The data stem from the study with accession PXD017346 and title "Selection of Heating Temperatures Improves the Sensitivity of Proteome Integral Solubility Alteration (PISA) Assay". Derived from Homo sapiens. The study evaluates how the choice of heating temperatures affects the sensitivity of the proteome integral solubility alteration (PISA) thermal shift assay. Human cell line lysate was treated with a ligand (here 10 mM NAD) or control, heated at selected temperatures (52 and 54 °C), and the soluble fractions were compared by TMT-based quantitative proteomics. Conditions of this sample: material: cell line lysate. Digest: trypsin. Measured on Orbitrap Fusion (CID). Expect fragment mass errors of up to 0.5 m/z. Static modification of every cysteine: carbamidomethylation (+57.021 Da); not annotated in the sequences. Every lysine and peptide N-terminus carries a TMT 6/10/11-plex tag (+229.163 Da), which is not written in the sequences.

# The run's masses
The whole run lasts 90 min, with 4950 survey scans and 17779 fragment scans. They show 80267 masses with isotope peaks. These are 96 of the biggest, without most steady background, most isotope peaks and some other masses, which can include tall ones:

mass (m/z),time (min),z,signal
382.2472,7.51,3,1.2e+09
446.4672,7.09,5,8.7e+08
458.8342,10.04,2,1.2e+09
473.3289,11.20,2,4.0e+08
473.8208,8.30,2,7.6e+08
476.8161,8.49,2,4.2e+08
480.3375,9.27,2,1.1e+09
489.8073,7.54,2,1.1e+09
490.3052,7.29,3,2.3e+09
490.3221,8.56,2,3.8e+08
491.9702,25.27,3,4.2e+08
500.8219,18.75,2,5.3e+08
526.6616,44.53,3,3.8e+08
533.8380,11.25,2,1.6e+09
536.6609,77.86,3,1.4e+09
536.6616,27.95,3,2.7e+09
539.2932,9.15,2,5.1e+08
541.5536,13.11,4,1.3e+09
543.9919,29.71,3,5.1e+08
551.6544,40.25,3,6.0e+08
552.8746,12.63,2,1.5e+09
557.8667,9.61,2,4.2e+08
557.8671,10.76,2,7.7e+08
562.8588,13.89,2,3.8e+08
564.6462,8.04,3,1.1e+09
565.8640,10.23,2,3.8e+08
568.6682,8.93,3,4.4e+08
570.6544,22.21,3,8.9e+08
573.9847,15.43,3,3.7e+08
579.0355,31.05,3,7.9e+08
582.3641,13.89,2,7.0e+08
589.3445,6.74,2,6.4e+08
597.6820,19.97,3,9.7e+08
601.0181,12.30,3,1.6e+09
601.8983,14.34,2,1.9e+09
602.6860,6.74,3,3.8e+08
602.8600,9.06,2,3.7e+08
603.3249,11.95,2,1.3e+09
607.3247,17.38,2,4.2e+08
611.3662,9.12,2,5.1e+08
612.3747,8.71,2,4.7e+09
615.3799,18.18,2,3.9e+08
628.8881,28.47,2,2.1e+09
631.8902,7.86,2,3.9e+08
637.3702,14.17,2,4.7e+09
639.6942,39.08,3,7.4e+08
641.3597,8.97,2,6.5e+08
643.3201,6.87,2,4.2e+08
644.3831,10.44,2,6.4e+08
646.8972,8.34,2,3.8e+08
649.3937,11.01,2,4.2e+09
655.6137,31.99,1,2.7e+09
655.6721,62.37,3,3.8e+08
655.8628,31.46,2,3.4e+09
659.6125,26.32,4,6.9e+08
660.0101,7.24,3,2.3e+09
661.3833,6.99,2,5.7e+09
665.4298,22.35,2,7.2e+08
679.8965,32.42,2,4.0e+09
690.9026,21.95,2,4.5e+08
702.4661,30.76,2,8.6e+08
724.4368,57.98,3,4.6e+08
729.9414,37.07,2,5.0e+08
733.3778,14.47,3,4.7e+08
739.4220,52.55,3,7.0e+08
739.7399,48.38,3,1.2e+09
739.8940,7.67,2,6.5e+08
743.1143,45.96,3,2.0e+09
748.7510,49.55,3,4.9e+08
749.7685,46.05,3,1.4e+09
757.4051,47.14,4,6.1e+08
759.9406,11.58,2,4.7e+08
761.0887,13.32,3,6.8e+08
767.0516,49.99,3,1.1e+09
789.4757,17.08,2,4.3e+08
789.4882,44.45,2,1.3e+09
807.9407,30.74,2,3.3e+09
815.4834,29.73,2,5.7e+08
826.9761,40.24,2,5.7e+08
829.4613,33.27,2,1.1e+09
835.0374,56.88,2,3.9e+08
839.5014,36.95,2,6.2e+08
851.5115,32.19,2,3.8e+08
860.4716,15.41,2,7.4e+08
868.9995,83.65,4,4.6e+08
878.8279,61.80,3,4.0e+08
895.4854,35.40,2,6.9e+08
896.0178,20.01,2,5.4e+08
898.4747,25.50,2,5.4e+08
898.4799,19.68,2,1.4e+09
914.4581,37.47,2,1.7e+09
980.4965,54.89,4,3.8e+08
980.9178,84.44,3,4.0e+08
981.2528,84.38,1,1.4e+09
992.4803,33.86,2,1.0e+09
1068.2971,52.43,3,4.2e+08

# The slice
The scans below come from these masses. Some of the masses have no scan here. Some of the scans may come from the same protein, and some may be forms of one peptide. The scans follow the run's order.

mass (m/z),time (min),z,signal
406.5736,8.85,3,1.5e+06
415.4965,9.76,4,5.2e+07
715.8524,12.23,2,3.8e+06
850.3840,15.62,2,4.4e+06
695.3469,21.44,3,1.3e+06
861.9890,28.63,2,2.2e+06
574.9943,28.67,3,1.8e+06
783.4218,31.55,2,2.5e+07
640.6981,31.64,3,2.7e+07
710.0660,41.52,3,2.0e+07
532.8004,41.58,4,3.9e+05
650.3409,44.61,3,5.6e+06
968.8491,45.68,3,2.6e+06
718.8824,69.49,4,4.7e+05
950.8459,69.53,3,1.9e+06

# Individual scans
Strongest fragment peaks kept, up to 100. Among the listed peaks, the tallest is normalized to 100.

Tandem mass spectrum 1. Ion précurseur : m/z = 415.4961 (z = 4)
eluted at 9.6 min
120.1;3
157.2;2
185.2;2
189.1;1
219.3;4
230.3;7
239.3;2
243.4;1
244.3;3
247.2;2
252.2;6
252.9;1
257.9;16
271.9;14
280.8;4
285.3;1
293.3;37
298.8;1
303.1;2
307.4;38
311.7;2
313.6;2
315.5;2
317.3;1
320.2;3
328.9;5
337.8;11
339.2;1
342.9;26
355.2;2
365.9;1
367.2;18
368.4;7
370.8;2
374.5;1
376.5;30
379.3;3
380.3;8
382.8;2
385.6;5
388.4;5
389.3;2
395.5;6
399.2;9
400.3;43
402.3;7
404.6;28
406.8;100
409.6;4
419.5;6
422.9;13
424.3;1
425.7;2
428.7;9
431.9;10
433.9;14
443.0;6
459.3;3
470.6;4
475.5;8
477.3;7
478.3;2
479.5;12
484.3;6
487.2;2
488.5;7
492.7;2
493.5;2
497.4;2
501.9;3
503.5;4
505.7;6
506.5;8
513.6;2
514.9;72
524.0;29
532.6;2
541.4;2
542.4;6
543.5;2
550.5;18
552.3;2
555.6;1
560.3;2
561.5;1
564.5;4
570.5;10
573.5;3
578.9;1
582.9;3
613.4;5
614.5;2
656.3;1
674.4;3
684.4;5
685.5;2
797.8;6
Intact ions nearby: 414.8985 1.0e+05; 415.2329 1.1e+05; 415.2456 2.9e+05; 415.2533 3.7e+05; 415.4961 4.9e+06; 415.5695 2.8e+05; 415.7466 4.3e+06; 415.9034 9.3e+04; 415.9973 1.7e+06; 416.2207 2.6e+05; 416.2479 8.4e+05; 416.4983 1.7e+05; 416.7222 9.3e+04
Annotated peaks: none
Peptide call: unassigned

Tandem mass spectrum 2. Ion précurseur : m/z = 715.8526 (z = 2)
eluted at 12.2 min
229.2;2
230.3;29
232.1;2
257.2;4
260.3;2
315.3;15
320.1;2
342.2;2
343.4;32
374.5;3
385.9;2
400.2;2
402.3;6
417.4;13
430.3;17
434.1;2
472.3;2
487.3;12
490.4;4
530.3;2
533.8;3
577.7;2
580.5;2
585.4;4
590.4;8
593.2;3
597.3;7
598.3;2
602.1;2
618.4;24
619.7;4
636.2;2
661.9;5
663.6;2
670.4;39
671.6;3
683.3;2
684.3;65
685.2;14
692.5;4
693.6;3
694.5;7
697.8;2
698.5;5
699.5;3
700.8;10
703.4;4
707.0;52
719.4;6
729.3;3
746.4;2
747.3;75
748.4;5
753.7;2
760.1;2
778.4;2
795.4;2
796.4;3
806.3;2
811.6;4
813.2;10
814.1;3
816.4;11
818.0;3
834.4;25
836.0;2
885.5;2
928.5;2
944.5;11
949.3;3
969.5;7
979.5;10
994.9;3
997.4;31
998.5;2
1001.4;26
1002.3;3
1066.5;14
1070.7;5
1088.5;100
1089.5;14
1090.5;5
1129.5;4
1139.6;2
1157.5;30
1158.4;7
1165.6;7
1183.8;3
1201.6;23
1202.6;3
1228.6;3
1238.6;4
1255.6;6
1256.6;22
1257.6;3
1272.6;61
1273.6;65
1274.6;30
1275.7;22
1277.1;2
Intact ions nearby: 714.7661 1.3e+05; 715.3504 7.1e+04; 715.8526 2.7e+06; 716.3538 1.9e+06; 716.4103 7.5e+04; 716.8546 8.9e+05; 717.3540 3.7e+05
Annotated peaks:
- y4, 597.3
- y5 +S, 684.3
- y6 +E, 813.2
- y7 +M, 944.5
- y8 +G, 1001.4
- y9 +S, 1088.5
- b1 +L, 343.4
- b2 +S, 430.3
- b3 +G, 487.3
- b4 +M, 618.4
- b5 +E, 747.3
- b6 +S, 834.4
- b7 +Y, 997.4
- b8 +C, 1157.5
- b9 +V, 1256.6
- y2-NH3, 257.2
- y6-H2O, 795.4
- y6-NH3, 796.4
- b5-H2O, 729.3
- b6-H2O, 816.4
- b7-H2O, 979.5
- b8-H2O, 1139.6
- b9-H2O, 1238.6
- a1, 315.3
- a2, 402.3
- a4, 590.4
- a5, 719.4
- a7, 969.5
- a8, 1129.5
- a9, 1228.6
- p-H2O 2+, 707.0
- y4 M+1, 598.3
- y5 M+1, 685.2
- b5 M+1, 748.4
- y6 M+1, 814.1
- b7 M+1, 998.5
- y8 M+1, 1002.3
- y9 M+1, 1089.5
- b8 M+1, 1158.4
- b9 M+1, 1257.6
Peptide call: LSGMESYCVR
Confidence: 0.99
Protein: T-complex protein 1 subunit delta (CCT4, P50991)

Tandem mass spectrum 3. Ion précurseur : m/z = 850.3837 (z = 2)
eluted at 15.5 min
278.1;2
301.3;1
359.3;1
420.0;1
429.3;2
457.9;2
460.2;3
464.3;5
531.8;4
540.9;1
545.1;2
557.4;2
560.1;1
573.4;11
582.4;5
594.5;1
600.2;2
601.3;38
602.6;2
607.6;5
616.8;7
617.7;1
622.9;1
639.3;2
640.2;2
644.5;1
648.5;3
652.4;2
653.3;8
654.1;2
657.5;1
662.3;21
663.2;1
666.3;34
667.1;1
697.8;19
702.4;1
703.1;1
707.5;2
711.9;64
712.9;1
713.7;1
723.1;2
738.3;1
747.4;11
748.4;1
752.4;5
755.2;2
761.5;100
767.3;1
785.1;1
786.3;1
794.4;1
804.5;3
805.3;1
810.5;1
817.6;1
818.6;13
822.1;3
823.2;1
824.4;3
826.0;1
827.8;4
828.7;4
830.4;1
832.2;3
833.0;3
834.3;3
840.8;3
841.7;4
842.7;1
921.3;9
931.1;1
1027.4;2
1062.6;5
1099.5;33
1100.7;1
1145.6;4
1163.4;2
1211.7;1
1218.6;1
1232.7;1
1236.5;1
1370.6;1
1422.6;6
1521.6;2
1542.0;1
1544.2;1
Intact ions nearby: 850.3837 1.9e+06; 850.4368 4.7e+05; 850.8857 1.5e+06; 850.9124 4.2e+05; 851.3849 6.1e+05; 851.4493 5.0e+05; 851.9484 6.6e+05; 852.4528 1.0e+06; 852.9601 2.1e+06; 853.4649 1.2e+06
Annotated peaks:
- y2 +VC, 278.1
- y9, 1099.5
- b2 +AY, 464.3
- b3 +H, 601.3
- b7, 1062.6
- b7 2+, 531.8
- b8 2+ +T, 582.4
- b9 2+ +C, 662.3
- b10 +V, 1422.6
- b10 2+, 711.9
- b11 2+ +V, 761.5
- b8-H2O, 1145.6
- b9-H2O 2+, 653.3
- a3, 573.4
- y9 M+1, 1100.7
Peptide call: AYHPGCFTCVVC
Confidence: 0.99
Protein: Thyroid receptor-interacting protein 6 (TRIP6, Q15654)

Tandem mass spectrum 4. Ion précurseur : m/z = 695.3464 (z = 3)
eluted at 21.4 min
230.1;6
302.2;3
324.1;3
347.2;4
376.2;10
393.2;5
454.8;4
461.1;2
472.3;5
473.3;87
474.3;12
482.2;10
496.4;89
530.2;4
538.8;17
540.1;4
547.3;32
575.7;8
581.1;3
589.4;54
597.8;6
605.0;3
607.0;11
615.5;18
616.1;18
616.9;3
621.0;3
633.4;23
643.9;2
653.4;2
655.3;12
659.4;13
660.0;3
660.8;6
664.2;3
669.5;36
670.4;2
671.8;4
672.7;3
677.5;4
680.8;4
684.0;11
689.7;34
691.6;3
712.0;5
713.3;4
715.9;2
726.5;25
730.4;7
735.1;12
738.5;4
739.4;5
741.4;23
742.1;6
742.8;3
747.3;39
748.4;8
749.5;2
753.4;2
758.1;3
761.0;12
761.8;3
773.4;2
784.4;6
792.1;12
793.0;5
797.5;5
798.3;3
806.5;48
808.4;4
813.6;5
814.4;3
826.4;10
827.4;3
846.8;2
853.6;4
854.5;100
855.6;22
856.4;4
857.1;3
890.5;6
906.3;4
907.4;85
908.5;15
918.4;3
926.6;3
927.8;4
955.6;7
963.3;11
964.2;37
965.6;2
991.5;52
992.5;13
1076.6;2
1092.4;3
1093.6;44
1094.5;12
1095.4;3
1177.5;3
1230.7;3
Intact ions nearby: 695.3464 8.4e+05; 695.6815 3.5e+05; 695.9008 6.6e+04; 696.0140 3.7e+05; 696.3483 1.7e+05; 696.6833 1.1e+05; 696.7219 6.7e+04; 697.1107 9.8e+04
Annotated peaks:
- y1 +K, 376.2
- y2 +P, 473.3
- y3 +C, 633.4
- y4 +N, 747.3
- y5 +C, 907.4
- y6 +W, 1093.6
- y6 2+, 547.3
- y7 +H, 1230.7
- y7 2+, 616.1
- b1 +Y, 393.2
- b4 +FSN, 741.4
- b6 +IH, 991.5
- b6 2+, 496.4
- b7 +W, 1177.5
- b7 2+, 589.4
- b8 2+ +C, 669.5
- b9 2+ +N, 726.5
- b10 2+ +C, 806.5
- y4-NH3, 730.4
- a5, 826.4
- b5 or b11 2+, 854.5
- p-H2O 3+, 689.7
- y2 M+1, 474.3
- y4 M+1, 748.4
- y5 M+1, 908.5
- b6 M+1, 992.5
- y6 M+1, 1094.5
Peptide call: YFSNIHWCNCPK
Confidence: 0.99
Protein: Urokinase-type plasminogen activator (PLAU, P00749)

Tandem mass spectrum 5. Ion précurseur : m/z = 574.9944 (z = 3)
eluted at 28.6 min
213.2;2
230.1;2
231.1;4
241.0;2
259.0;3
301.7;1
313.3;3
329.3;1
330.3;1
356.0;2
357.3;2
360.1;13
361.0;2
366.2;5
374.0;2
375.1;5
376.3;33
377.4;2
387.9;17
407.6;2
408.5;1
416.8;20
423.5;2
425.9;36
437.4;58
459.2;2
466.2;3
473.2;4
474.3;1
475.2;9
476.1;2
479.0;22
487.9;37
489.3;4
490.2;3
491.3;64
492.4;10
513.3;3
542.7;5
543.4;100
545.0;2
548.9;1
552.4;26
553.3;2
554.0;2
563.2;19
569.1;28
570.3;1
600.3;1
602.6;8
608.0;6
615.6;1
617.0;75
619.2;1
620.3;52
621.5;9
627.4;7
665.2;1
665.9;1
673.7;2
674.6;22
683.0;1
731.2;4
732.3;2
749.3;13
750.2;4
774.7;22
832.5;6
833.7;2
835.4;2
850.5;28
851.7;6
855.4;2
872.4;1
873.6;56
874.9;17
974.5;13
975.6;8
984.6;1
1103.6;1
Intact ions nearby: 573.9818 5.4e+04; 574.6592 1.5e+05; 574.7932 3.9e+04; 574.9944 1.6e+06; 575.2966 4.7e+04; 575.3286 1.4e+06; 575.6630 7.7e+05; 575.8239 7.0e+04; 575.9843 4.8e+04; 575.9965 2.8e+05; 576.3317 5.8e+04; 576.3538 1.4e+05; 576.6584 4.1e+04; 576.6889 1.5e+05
Annotated peaks:
- y1 +K, 376.3
- y2 +D, 491.3
- y3 +E, 620.3
- y4 +E, 749.3
- y4 2+, 375.1
- y5 +T, 850.5
- y5 2+, 425.9
- y6 2+ +V, 475.2
- b3 +VAI, 513.3
- b4 +N, 627.4
- b5 2+ +F, 387.9
- b6 +V, 873.6
- b6 2+, 437.4
- b7 +T, 974.5
- b7 2+, 487.9
- b8 +E, 1103.6
- b8 2+, 552.4
- b9 2+ +E, 617.0
- b10 2+ +D, 674.6
- y2-H2O, 473.2
- y5-H2O, 832.5
- y5-H2O 2+, 416.8
- b7-H2O 2+, 479.0
- b8-H2O 2+, 543.4
- b9-H2O 2+, 608.0
- p-H2O 3+, 569.1
- y1 M+1, 377.4
- y2-H2O M+1, 474.3
- y2 M+1, 492.4
- y3 M+1, 621.5
- y4 M+1, 750.2
- b7 M+1, 975.6
Peptide call: VAINFVTEEDK
Confidence: 0.99
Protein: Eukaryotic initiation factor 4A-II (EIF4A2, Q14240)

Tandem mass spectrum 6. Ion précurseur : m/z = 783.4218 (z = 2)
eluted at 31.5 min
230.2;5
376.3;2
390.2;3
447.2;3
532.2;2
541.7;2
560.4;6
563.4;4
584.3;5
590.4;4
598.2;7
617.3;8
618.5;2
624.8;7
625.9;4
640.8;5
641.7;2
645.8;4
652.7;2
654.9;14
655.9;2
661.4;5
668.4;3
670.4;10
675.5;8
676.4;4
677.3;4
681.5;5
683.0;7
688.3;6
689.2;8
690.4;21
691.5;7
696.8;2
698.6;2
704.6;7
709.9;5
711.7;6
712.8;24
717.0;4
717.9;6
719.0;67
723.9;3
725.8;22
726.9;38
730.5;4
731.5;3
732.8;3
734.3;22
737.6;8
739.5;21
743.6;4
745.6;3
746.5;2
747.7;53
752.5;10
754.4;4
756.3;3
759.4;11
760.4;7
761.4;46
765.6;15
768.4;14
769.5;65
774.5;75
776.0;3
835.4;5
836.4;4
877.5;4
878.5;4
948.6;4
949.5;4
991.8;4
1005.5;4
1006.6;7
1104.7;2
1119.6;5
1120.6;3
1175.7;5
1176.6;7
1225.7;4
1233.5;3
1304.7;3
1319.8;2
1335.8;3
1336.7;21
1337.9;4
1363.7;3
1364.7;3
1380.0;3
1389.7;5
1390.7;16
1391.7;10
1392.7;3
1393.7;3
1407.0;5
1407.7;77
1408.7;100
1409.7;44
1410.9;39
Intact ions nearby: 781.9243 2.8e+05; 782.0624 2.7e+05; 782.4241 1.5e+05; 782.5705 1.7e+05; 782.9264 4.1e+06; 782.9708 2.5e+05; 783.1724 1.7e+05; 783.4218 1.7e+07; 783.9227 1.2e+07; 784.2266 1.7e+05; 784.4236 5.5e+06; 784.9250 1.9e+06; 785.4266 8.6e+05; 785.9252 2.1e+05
Annotated peaks:
- y8, 878.5
- y9 +Q, 1006.6
- y10 +L, 1119.6
- y11 +G, 1176.6
- b1 +C, 390.2
- b2 +G, 447.2
- b4 +LQ, 688.3
- b5 +F, 835.4
- b6 +L, 948.6
- b7 +G, 1005.5
- b9 +N[+0.9840]I, 1233.5
- b10 +A, 1304.7
- b4-H2O, 670.4
- a3, 532.2
- p-H2O 2+, 774.5
Peptide call: CGLQFLGN[+0.9840]IASR
Confidence: 0.80
Close rivals: anything else (0.20)
Protein: Ataxin-10 (ATXN10, Q9UBB4), if the peptide is right

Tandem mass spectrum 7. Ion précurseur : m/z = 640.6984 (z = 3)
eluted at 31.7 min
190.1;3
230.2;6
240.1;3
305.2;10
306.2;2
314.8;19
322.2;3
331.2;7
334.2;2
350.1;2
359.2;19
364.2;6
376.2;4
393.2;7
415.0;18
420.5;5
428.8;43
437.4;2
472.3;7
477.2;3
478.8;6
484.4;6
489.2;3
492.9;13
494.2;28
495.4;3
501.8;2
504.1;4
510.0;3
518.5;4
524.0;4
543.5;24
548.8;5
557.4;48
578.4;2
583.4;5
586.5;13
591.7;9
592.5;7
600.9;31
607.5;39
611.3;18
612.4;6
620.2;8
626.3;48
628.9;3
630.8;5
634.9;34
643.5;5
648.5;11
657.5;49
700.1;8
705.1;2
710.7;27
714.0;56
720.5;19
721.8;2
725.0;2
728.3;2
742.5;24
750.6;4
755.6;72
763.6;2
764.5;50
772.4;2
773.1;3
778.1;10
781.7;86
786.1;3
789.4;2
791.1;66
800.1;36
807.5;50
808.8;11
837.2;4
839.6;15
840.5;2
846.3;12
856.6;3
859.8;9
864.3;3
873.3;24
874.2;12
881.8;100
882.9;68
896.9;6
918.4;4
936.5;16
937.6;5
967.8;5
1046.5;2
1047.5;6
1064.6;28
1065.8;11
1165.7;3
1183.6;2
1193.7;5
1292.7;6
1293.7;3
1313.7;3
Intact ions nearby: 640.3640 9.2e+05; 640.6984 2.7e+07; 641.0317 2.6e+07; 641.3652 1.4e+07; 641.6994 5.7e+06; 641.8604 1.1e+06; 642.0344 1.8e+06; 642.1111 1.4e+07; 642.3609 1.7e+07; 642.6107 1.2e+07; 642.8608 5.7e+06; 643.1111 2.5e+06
Annotated peaks:
- y2 +FR, 322.2
- y3 +A, 393.2
- y4 +T, 494.2
- y5 +L, 607.5
- y6 +L, 720.5
- y7 +S, 807.5
- y8 +E, 936.5
- y9 +Q, 1064.6
- y10 +E, 1193.7
- y11 +V, 1292.7
- y12 2+ +R, 725.0
- y13 2+ +L, 781.7
- b1 +E, 359.2
- b2 +L, 472.3
- b3 2+ +R, 314.8
- b5 +VE, 856.6
- b5 2+, 428.8
- b6 2+ +Q, 492.9
- b7 2+ +E, 557.4
- b8 2+ +S, 600.9
- b9 +L, 1313.7
- b9 2+, 657.5
- b10 2+ +L, 714.0
- b11 2+ +T, 764.5
- b12 2+ +A, 800.1
- b13 2+ +F, 873.3
- y2-NH3, 305.2
- y9-H2O, 1046.5
- b3-NH3, 611.3
- b5-NH3, 839.6
- b8-NH3, 1183.6
- b9-H2O 2+, 648.5
- b11-H2O 2+, 755.6
- b12-H2O 2+, 791.1
- a1, 331.2
- p-H2O 3+, 634.9
- y4 M+1, 495.4
- b3-NH3 M+1, 612.4
- b5-NH3 M+1, 840.5
- y8 M+1, 937.6
- y11 M+1, 1293.7
Peptide call: ELRVEQESLLTAFR
Confidence: 0.99
Protein: Ataxin-10 (ATXN10, Q9UBB4)

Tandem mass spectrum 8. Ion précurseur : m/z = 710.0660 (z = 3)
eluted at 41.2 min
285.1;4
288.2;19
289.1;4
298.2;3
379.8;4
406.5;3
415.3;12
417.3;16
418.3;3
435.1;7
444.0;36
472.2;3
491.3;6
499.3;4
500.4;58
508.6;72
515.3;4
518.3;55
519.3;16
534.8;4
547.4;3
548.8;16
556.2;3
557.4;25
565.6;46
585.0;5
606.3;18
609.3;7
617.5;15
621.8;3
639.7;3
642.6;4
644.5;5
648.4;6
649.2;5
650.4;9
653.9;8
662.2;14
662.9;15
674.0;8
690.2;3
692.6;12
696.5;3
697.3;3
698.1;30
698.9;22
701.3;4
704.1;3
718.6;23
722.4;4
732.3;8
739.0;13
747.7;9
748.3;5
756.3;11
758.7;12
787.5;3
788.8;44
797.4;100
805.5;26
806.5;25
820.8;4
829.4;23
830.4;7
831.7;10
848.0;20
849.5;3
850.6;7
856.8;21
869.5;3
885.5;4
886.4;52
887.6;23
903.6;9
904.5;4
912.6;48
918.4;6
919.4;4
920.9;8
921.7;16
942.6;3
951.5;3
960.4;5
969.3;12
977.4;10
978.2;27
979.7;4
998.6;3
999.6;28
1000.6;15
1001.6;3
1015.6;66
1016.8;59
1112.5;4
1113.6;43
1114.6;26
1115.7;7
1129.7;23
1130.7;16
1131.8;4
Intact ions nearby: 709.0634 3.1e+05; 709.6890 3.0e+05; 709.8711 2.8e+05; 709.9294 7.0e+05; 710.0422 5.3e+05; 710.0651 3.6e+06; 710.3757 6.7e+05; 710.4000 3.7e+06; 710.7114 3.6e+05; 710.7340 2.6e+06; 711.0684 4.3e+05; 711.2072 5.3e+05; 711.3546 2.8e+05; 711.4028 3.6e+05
Annotated peaks:
- y2 +LR, 288.2
- y3 +E, 417.3
- y4 +T, 518.3
- y5 +V, 617.5
- y7 +ST, 805.5
- y8 +I, 918.4
- y9 +P, 1015.6
- y9 2+, 508.6
- y10 +N, 1129.7
- y10 2+, 565.6
- y12 2+ +GL, 650.4
- b3 +TLA, 515.3
- b4 +E, 644.5
- b6 +NA, 829.4
- b7 +G, 886.4
- b7 2+, 444.0
- b8 +L, 999.6
- b8 2+, 500.4
- b9 +N, 1113.6
- b9 2+, 557.4
- b13 2+, 756.3
- b16 2+ +VTE, 920.9
- b17 2+ +L, 977.4
- b13-H2O 2+, 747.7
- y3 M+1, 418.3
- y4 M+1, 519.3
- b6 M+1, 830.4
- y8 M+1, 919.4
- b8 M+1, 1000.6
- b9 M+1, 1114.6
- y10 M+1, 1130.7
Peptide call: TLAENAGLNPISTVTELR
Confidence: 0.99
Protein: T-complex protein 1 subunit delta (CCT4, P50991)

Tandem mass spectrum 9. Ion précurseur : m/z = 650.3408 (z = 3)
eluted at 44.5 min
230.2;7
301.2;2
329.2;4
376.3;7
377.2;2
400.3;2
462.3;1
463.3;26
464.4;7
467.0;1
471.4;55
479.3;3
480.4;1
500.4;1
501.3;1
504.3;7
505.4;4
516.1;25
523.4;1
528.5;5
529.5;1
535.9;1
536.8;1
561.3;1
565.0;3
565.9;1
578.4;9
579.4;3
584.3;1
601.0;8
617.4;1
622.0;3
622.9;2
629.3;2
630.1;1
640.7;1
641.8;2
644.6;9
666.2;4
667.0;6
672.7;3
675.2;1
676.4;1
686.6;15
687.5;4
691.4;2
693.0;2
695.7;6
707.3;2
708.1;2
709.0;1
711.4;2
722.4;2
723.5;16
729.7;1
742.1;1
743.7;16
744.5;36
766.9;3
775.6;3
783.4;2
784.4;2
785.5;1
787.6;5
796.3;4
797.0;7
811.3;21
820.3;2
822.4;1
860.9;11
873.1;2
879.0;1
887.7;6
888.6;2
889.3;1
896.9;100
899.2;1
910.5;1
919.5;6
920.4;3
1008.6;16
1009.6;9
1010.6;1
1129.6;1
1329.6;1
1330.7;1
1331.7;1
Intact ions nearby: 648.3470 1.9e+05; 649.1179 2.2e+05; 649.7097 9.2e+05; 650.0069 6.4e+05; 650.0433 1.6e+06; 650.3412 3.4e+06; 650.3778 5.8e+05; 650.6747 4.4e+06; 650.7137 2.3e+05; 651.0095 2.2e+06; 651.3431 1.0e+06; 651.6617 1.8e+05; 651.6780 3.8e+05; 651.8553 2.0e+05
Annotated peaks:
- y1 +K, 376.3
- y2 +S, 463.3
- y3 +D, 578.4
- y4 +E, 707.3
- y6 +VL, 919.5
- y11 2+, 775.6
- y12 2+ +A, 811.3
- b1 +V, 329.2
- b2 +A, 400.3
- b3 +Q, 528.5
- b7 2+, 516.1
- b9 2+ +VL, 622.0
- b10 2+ +E, 686.6
- b11 2+ +D, 743.7
- b12 2+ +S, 787.6
- a1, 301.2
- p-H2O 3+, 644.6
- y1 M+1, 377.2
- y2 M+1, 464.4
- b3 M+1, 529.5
- y3 M+1, 579.4
- y6 M+1, 920.4
Peptide call: VAQYMADVLEDSK and a sodium ion in place of a proton (+21.982 Da), position not fixed by the fragments
Confidence: 0.40
Close rivals: anything else (0.60)
Protein: V-type proton ATPase subunit C 1 (ATP6V1C1, P21283), if the peptide is right

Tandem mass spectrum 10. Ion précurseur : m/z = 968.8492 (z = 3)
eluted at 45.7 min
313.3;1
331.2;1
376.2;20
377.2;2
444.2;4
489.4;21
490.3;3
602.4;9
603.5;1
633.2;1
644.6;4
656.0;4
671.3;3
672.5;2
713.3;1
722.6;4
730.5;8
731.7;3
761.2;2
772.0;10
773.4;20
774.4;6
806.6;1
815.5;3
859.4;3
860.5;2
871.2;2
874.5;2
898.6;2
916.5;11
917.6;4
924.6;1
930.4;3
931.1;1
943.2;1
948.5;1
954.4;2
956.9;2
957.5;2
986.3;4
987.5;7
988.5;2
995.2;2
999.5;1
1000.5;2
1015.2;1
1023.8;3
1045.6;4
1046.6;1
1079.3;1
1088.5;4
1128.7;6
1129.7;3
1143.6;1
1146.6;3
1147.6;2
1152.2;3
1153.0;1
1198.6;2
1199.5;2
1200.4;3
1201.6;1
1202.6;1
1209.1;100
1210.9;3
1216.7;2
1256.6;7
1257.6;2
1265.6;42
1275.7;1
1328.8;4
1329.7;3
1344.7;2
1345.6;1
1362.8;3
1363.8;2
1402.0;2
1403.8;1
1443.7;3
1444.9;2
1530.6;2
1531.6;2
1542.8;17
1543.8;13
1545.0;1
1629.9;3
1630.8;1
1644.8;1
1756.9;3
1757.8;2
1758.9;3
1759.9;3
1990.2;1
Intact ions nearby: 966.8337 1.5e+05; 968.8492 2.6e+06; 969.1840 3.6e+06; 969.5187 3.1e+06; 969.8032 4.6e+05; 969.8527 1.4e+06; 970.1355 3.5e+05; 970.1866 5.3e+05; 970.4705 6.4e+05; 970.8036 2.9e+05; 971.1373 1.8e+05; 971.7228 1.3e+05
Annotated peaks:
- y1 +K, 376.2
- y2 +L, 489.4
- y3 +I, 602.4
- y4 +Q, 730.5
- y5 +E, 859.4
- y6 +G, 916.5
- y7 +E, 1045.6
- y8 +T, 1146.6
- y10 +SE, 1362.8
- b2 +TL, 444.2
- b5 +SLE, 773.4
- b10, 1328.8
- b11 +D, 1443.7
- b12 +V, 1542.8
- b12 2+, 772.0
- b13 +S, 1629.9
- b13 2+, 815.5
- b14 +E, 1758.9
- b15 2+ +T, 930.4
- b17 2+ +EG, 1023.8
- b19 2+ +EQ, 1152.2
- b20 2+ +I, 1209.1
- b21 2+ +L, 1265.6
- b20-H2O 2+, 1199.5
- y1 M+1, 377.2
- y2 M+1, 490.3
- y3 M+1, 603.5
- b5 M+1, 774.4
- y5 M+1, 860.5
- y6 M+1, 917.6
- y7 M+1, 1046.6
- y8 M+1, 1147.6
- b10 M+1, 1329.7
- y10 M+1, 1363.8
- b11 M+1, 1444.9
- b12 M+1, 1543.8
- b13 M+1, 1630.8
Peptide call: TLSLEPEESLDVSETEGEQILK
Confidence: 0.99
Protein: Sorting nexin-16 (SNX16, P57768)

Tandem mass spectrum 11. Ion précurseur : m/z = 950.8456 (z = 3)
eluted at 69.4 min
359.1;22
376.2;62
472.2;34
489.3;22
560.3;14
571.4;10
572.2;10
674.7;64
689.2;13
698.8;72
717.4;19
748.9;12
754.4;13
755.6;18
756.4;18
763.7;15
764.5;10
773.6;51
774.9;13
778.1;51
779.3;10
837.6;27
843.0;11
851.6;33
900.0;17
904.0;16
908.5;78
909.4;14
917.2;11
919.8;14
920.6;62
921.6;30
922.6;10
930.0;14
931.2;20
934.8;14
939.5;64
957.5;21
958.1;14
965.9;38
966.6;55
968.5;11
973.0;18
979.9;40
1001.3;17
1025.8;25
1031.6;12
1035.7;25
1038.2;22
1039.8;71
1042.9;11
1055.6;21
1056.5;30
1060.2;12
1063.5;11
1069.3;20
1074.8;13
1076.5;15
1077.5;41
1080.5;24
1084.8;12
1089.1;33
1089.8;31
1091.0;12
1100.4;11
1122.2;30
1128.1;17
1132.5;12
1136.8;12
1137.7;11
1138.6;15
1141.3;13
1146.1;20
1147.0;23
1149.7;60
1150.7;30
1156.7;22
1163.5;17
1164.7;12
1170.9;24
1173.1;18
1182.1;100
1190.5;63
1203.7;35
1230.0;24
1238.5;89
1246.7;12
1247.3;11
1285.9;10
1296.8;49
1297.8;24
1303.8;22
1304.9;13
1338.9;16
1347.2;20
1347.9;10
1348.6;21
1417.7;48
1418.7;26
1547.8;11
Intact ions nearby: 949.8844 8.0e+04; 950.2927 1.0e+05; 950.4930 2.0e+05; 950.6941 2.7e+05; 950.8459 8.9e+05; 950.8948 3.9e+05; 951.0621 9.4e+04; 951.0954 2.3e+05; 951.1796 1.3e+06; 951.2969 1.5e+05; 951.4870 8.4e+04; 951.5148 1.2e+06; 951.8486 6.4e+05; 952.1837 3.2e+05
Annotated peaks:
- y1 +K, 376.2
- y2 +I, 489.3
- y4 +NA, 674.7
- y5 +V, 773.6
- y6 +F, 920.6
- y7 +D, 1035.7
- y8 +N, 1149.7
- y9 +F, 1296.8
- y10 2+ +H, 717.4
- y11 +N, 1547.8
- y16 2+, 1077.5
- y18 2+ +PE, 1190.5
- y19 2+ +L, 1246.7
- b2 +EL, 472.2
- b7, 1055.6
- b8 +T, 1156.7
- b9 +F, 1303.8
- b10 +N, 1417.7
- b11 2+ +H, 778.1
- b12 2+ +F, 851.6
- b14 2+ +ND, 965.9
- b15 2+ +F, 1039.8
- b16 2+ +V, 1089.1
- b17 2+ +N, 1146.1
- b18 2+ +A, 1182.1
- b19 2+ +I, 1238.5
- b8-H2O, 1138.6
- b6 or b13 2+, 908.5
- y6 M+1, 921.6
- y8 M+1, 1150.7
- y9 M+1, 1297.8
- b9 M+1, 1304.9
- b10 M+1, 1418.7
Peptide call: ELPEPLFTFNHFNDFVNAIK
Confidence: 0.99
Protein: Rho GTPase-activating protein 12 (ARHGAP12, Q8IWW6)

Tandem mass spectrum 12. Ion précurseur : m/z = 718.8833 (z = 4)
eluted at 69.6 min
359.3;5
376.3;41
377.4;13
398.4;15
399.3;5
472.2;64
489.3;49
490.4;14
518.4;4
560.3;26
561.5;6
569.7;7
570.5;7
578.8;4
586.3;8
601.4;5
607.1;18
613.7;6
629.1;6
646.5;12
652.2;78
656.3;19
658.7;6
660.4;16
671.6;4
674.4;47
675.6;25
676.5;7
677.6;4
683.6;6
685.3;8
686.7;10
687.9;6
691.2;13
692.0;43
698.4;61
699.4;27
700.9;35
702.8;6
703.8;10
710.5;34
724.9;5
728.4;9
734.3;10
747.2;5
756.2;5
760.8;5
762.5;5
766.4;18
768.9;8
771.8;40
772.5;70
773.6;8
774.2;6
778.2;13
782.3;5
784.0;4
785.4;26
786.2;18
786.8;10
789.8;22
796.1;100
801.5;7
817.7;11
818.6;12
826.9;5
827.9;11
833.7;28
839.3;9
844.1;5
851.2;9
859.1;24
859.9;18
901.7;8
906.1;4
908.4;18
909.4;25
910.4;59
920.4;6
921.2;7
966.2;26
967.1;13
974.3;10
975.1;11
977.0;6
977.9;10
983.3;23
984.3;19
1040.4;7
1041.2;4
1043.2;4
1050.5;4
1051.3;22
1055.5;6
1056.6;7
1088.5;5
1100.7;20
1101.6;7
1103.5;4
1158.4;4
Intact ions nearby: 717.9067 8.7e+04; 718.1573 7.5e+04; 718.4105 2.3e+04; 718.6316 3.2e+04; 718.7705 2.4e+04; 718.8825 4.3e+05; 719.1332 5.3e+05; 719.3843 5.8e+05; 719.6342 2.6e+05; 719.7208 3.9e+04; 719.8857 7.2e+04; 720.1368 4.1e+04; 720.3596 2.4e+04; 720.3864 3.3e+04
Compared with scan 11, the neutral mass is about 21.99 Da heavier. The peaks in common include that scan's b2, b7, b11 2+, y1, y2 and y4. Shifted by that mass, divided by the ion's charge: scan 11's b14 2+ to 977.0, b15 2+ to 1050.5, y10 2+ to 728.4.
Annotated peaks:
- y1 +K, 376.3
- y2 +I, 489.3
- y3 +A, 560.3
- y4 +N, 674.4
- y8 2+, 586.3
- y10 2+ +HF, 728.4
- y11 2+ +N, 785.4
- y12 2+ +F, 859.1
- y13 2+ +T, 909.4
- y14 2+ +F, 983.3
- b2 +EL, 472.2
- b4 +PE, 698.4
- b7 +PLF, 1055.5
- b11 2+, 778.2
- b14 2+ +FND[+21.9819], 977.0
- b15 2+ +F, 1050.5
- b6 or b13 2+, 908.4
- y1 M+1, 377.4
- y2 M+1, 490.4
- y3 M+1, 561.5
- y4 M+1, 675.6
- b4 M+1, 699.4
Peptide call: ELPEPLFTFNHFNDFVNAIK + a sodium ion in place of a proton (+21.982 Da) (site open)
Confidence: 0.90
Protein: Rho GTPase-activating protein 12 (ARHGAP12, Q8IWW6)

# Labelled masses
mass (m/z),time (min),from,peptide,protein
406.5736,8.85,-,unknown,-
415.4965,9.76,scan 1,unknown,-
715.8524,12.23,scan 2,LSGMESYCVR,CCT4
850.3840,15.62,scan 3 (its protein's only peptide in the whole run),AYHPGCFTCVVC,TRIP6 (rests on one peptide)
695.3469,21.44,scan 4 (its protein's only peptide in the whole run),YFSNIHWCNCPK,PLAU (rests on one peptide)
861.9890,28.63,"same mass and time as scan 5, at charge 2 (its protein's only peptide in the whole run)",VAINFVTEEDK,EIF4A2 (rests on one peptide)
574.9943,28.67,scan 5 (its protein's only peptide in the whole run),VAINFVTEEDK,EIF4A2 (rests on one peptide)
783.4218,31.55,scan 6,CGLQFLGN[+0.9840]IASR (uncertain),"ATXN10, if the peptide is right"
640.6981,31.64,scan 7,ELRVEQESLLTAFR,ATXN10
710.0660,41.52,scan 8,TLAENAGLNPISTVTELR,CCT4
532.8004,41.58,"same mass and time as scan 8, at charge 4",TLAENAGLNPISTVTELR,CCT4
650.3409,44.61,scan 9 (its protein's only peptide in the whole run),VAQYMADVLEDSK with a sodium ion in place of a proton (+21.982 Da); the site is not settled (only a guess),"ATP6V1C1, if the peptide is right (rests on one peptide)"
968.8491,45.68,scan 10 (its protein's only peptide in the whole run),TLSLEPEESLDVSETEGEQILK,SNX16 (rests on one peptide)
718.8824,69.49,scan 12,"ELPEPLFTFNHFNDFVNAIK and a sodium ion in place of a proton (+21.982 Da), position not fixed by the fragments",ARHGAP12
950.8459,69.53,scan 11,ELPEPLFTFNHFNDFVNAIK,ARHGAP12

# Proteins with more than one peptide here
- Scans 2 and 8: 2 peptides of T-complex protein 1 subunit delta (CCT4, P50991). These scans cover residues 443-452 and 464-481 of its 539 residues.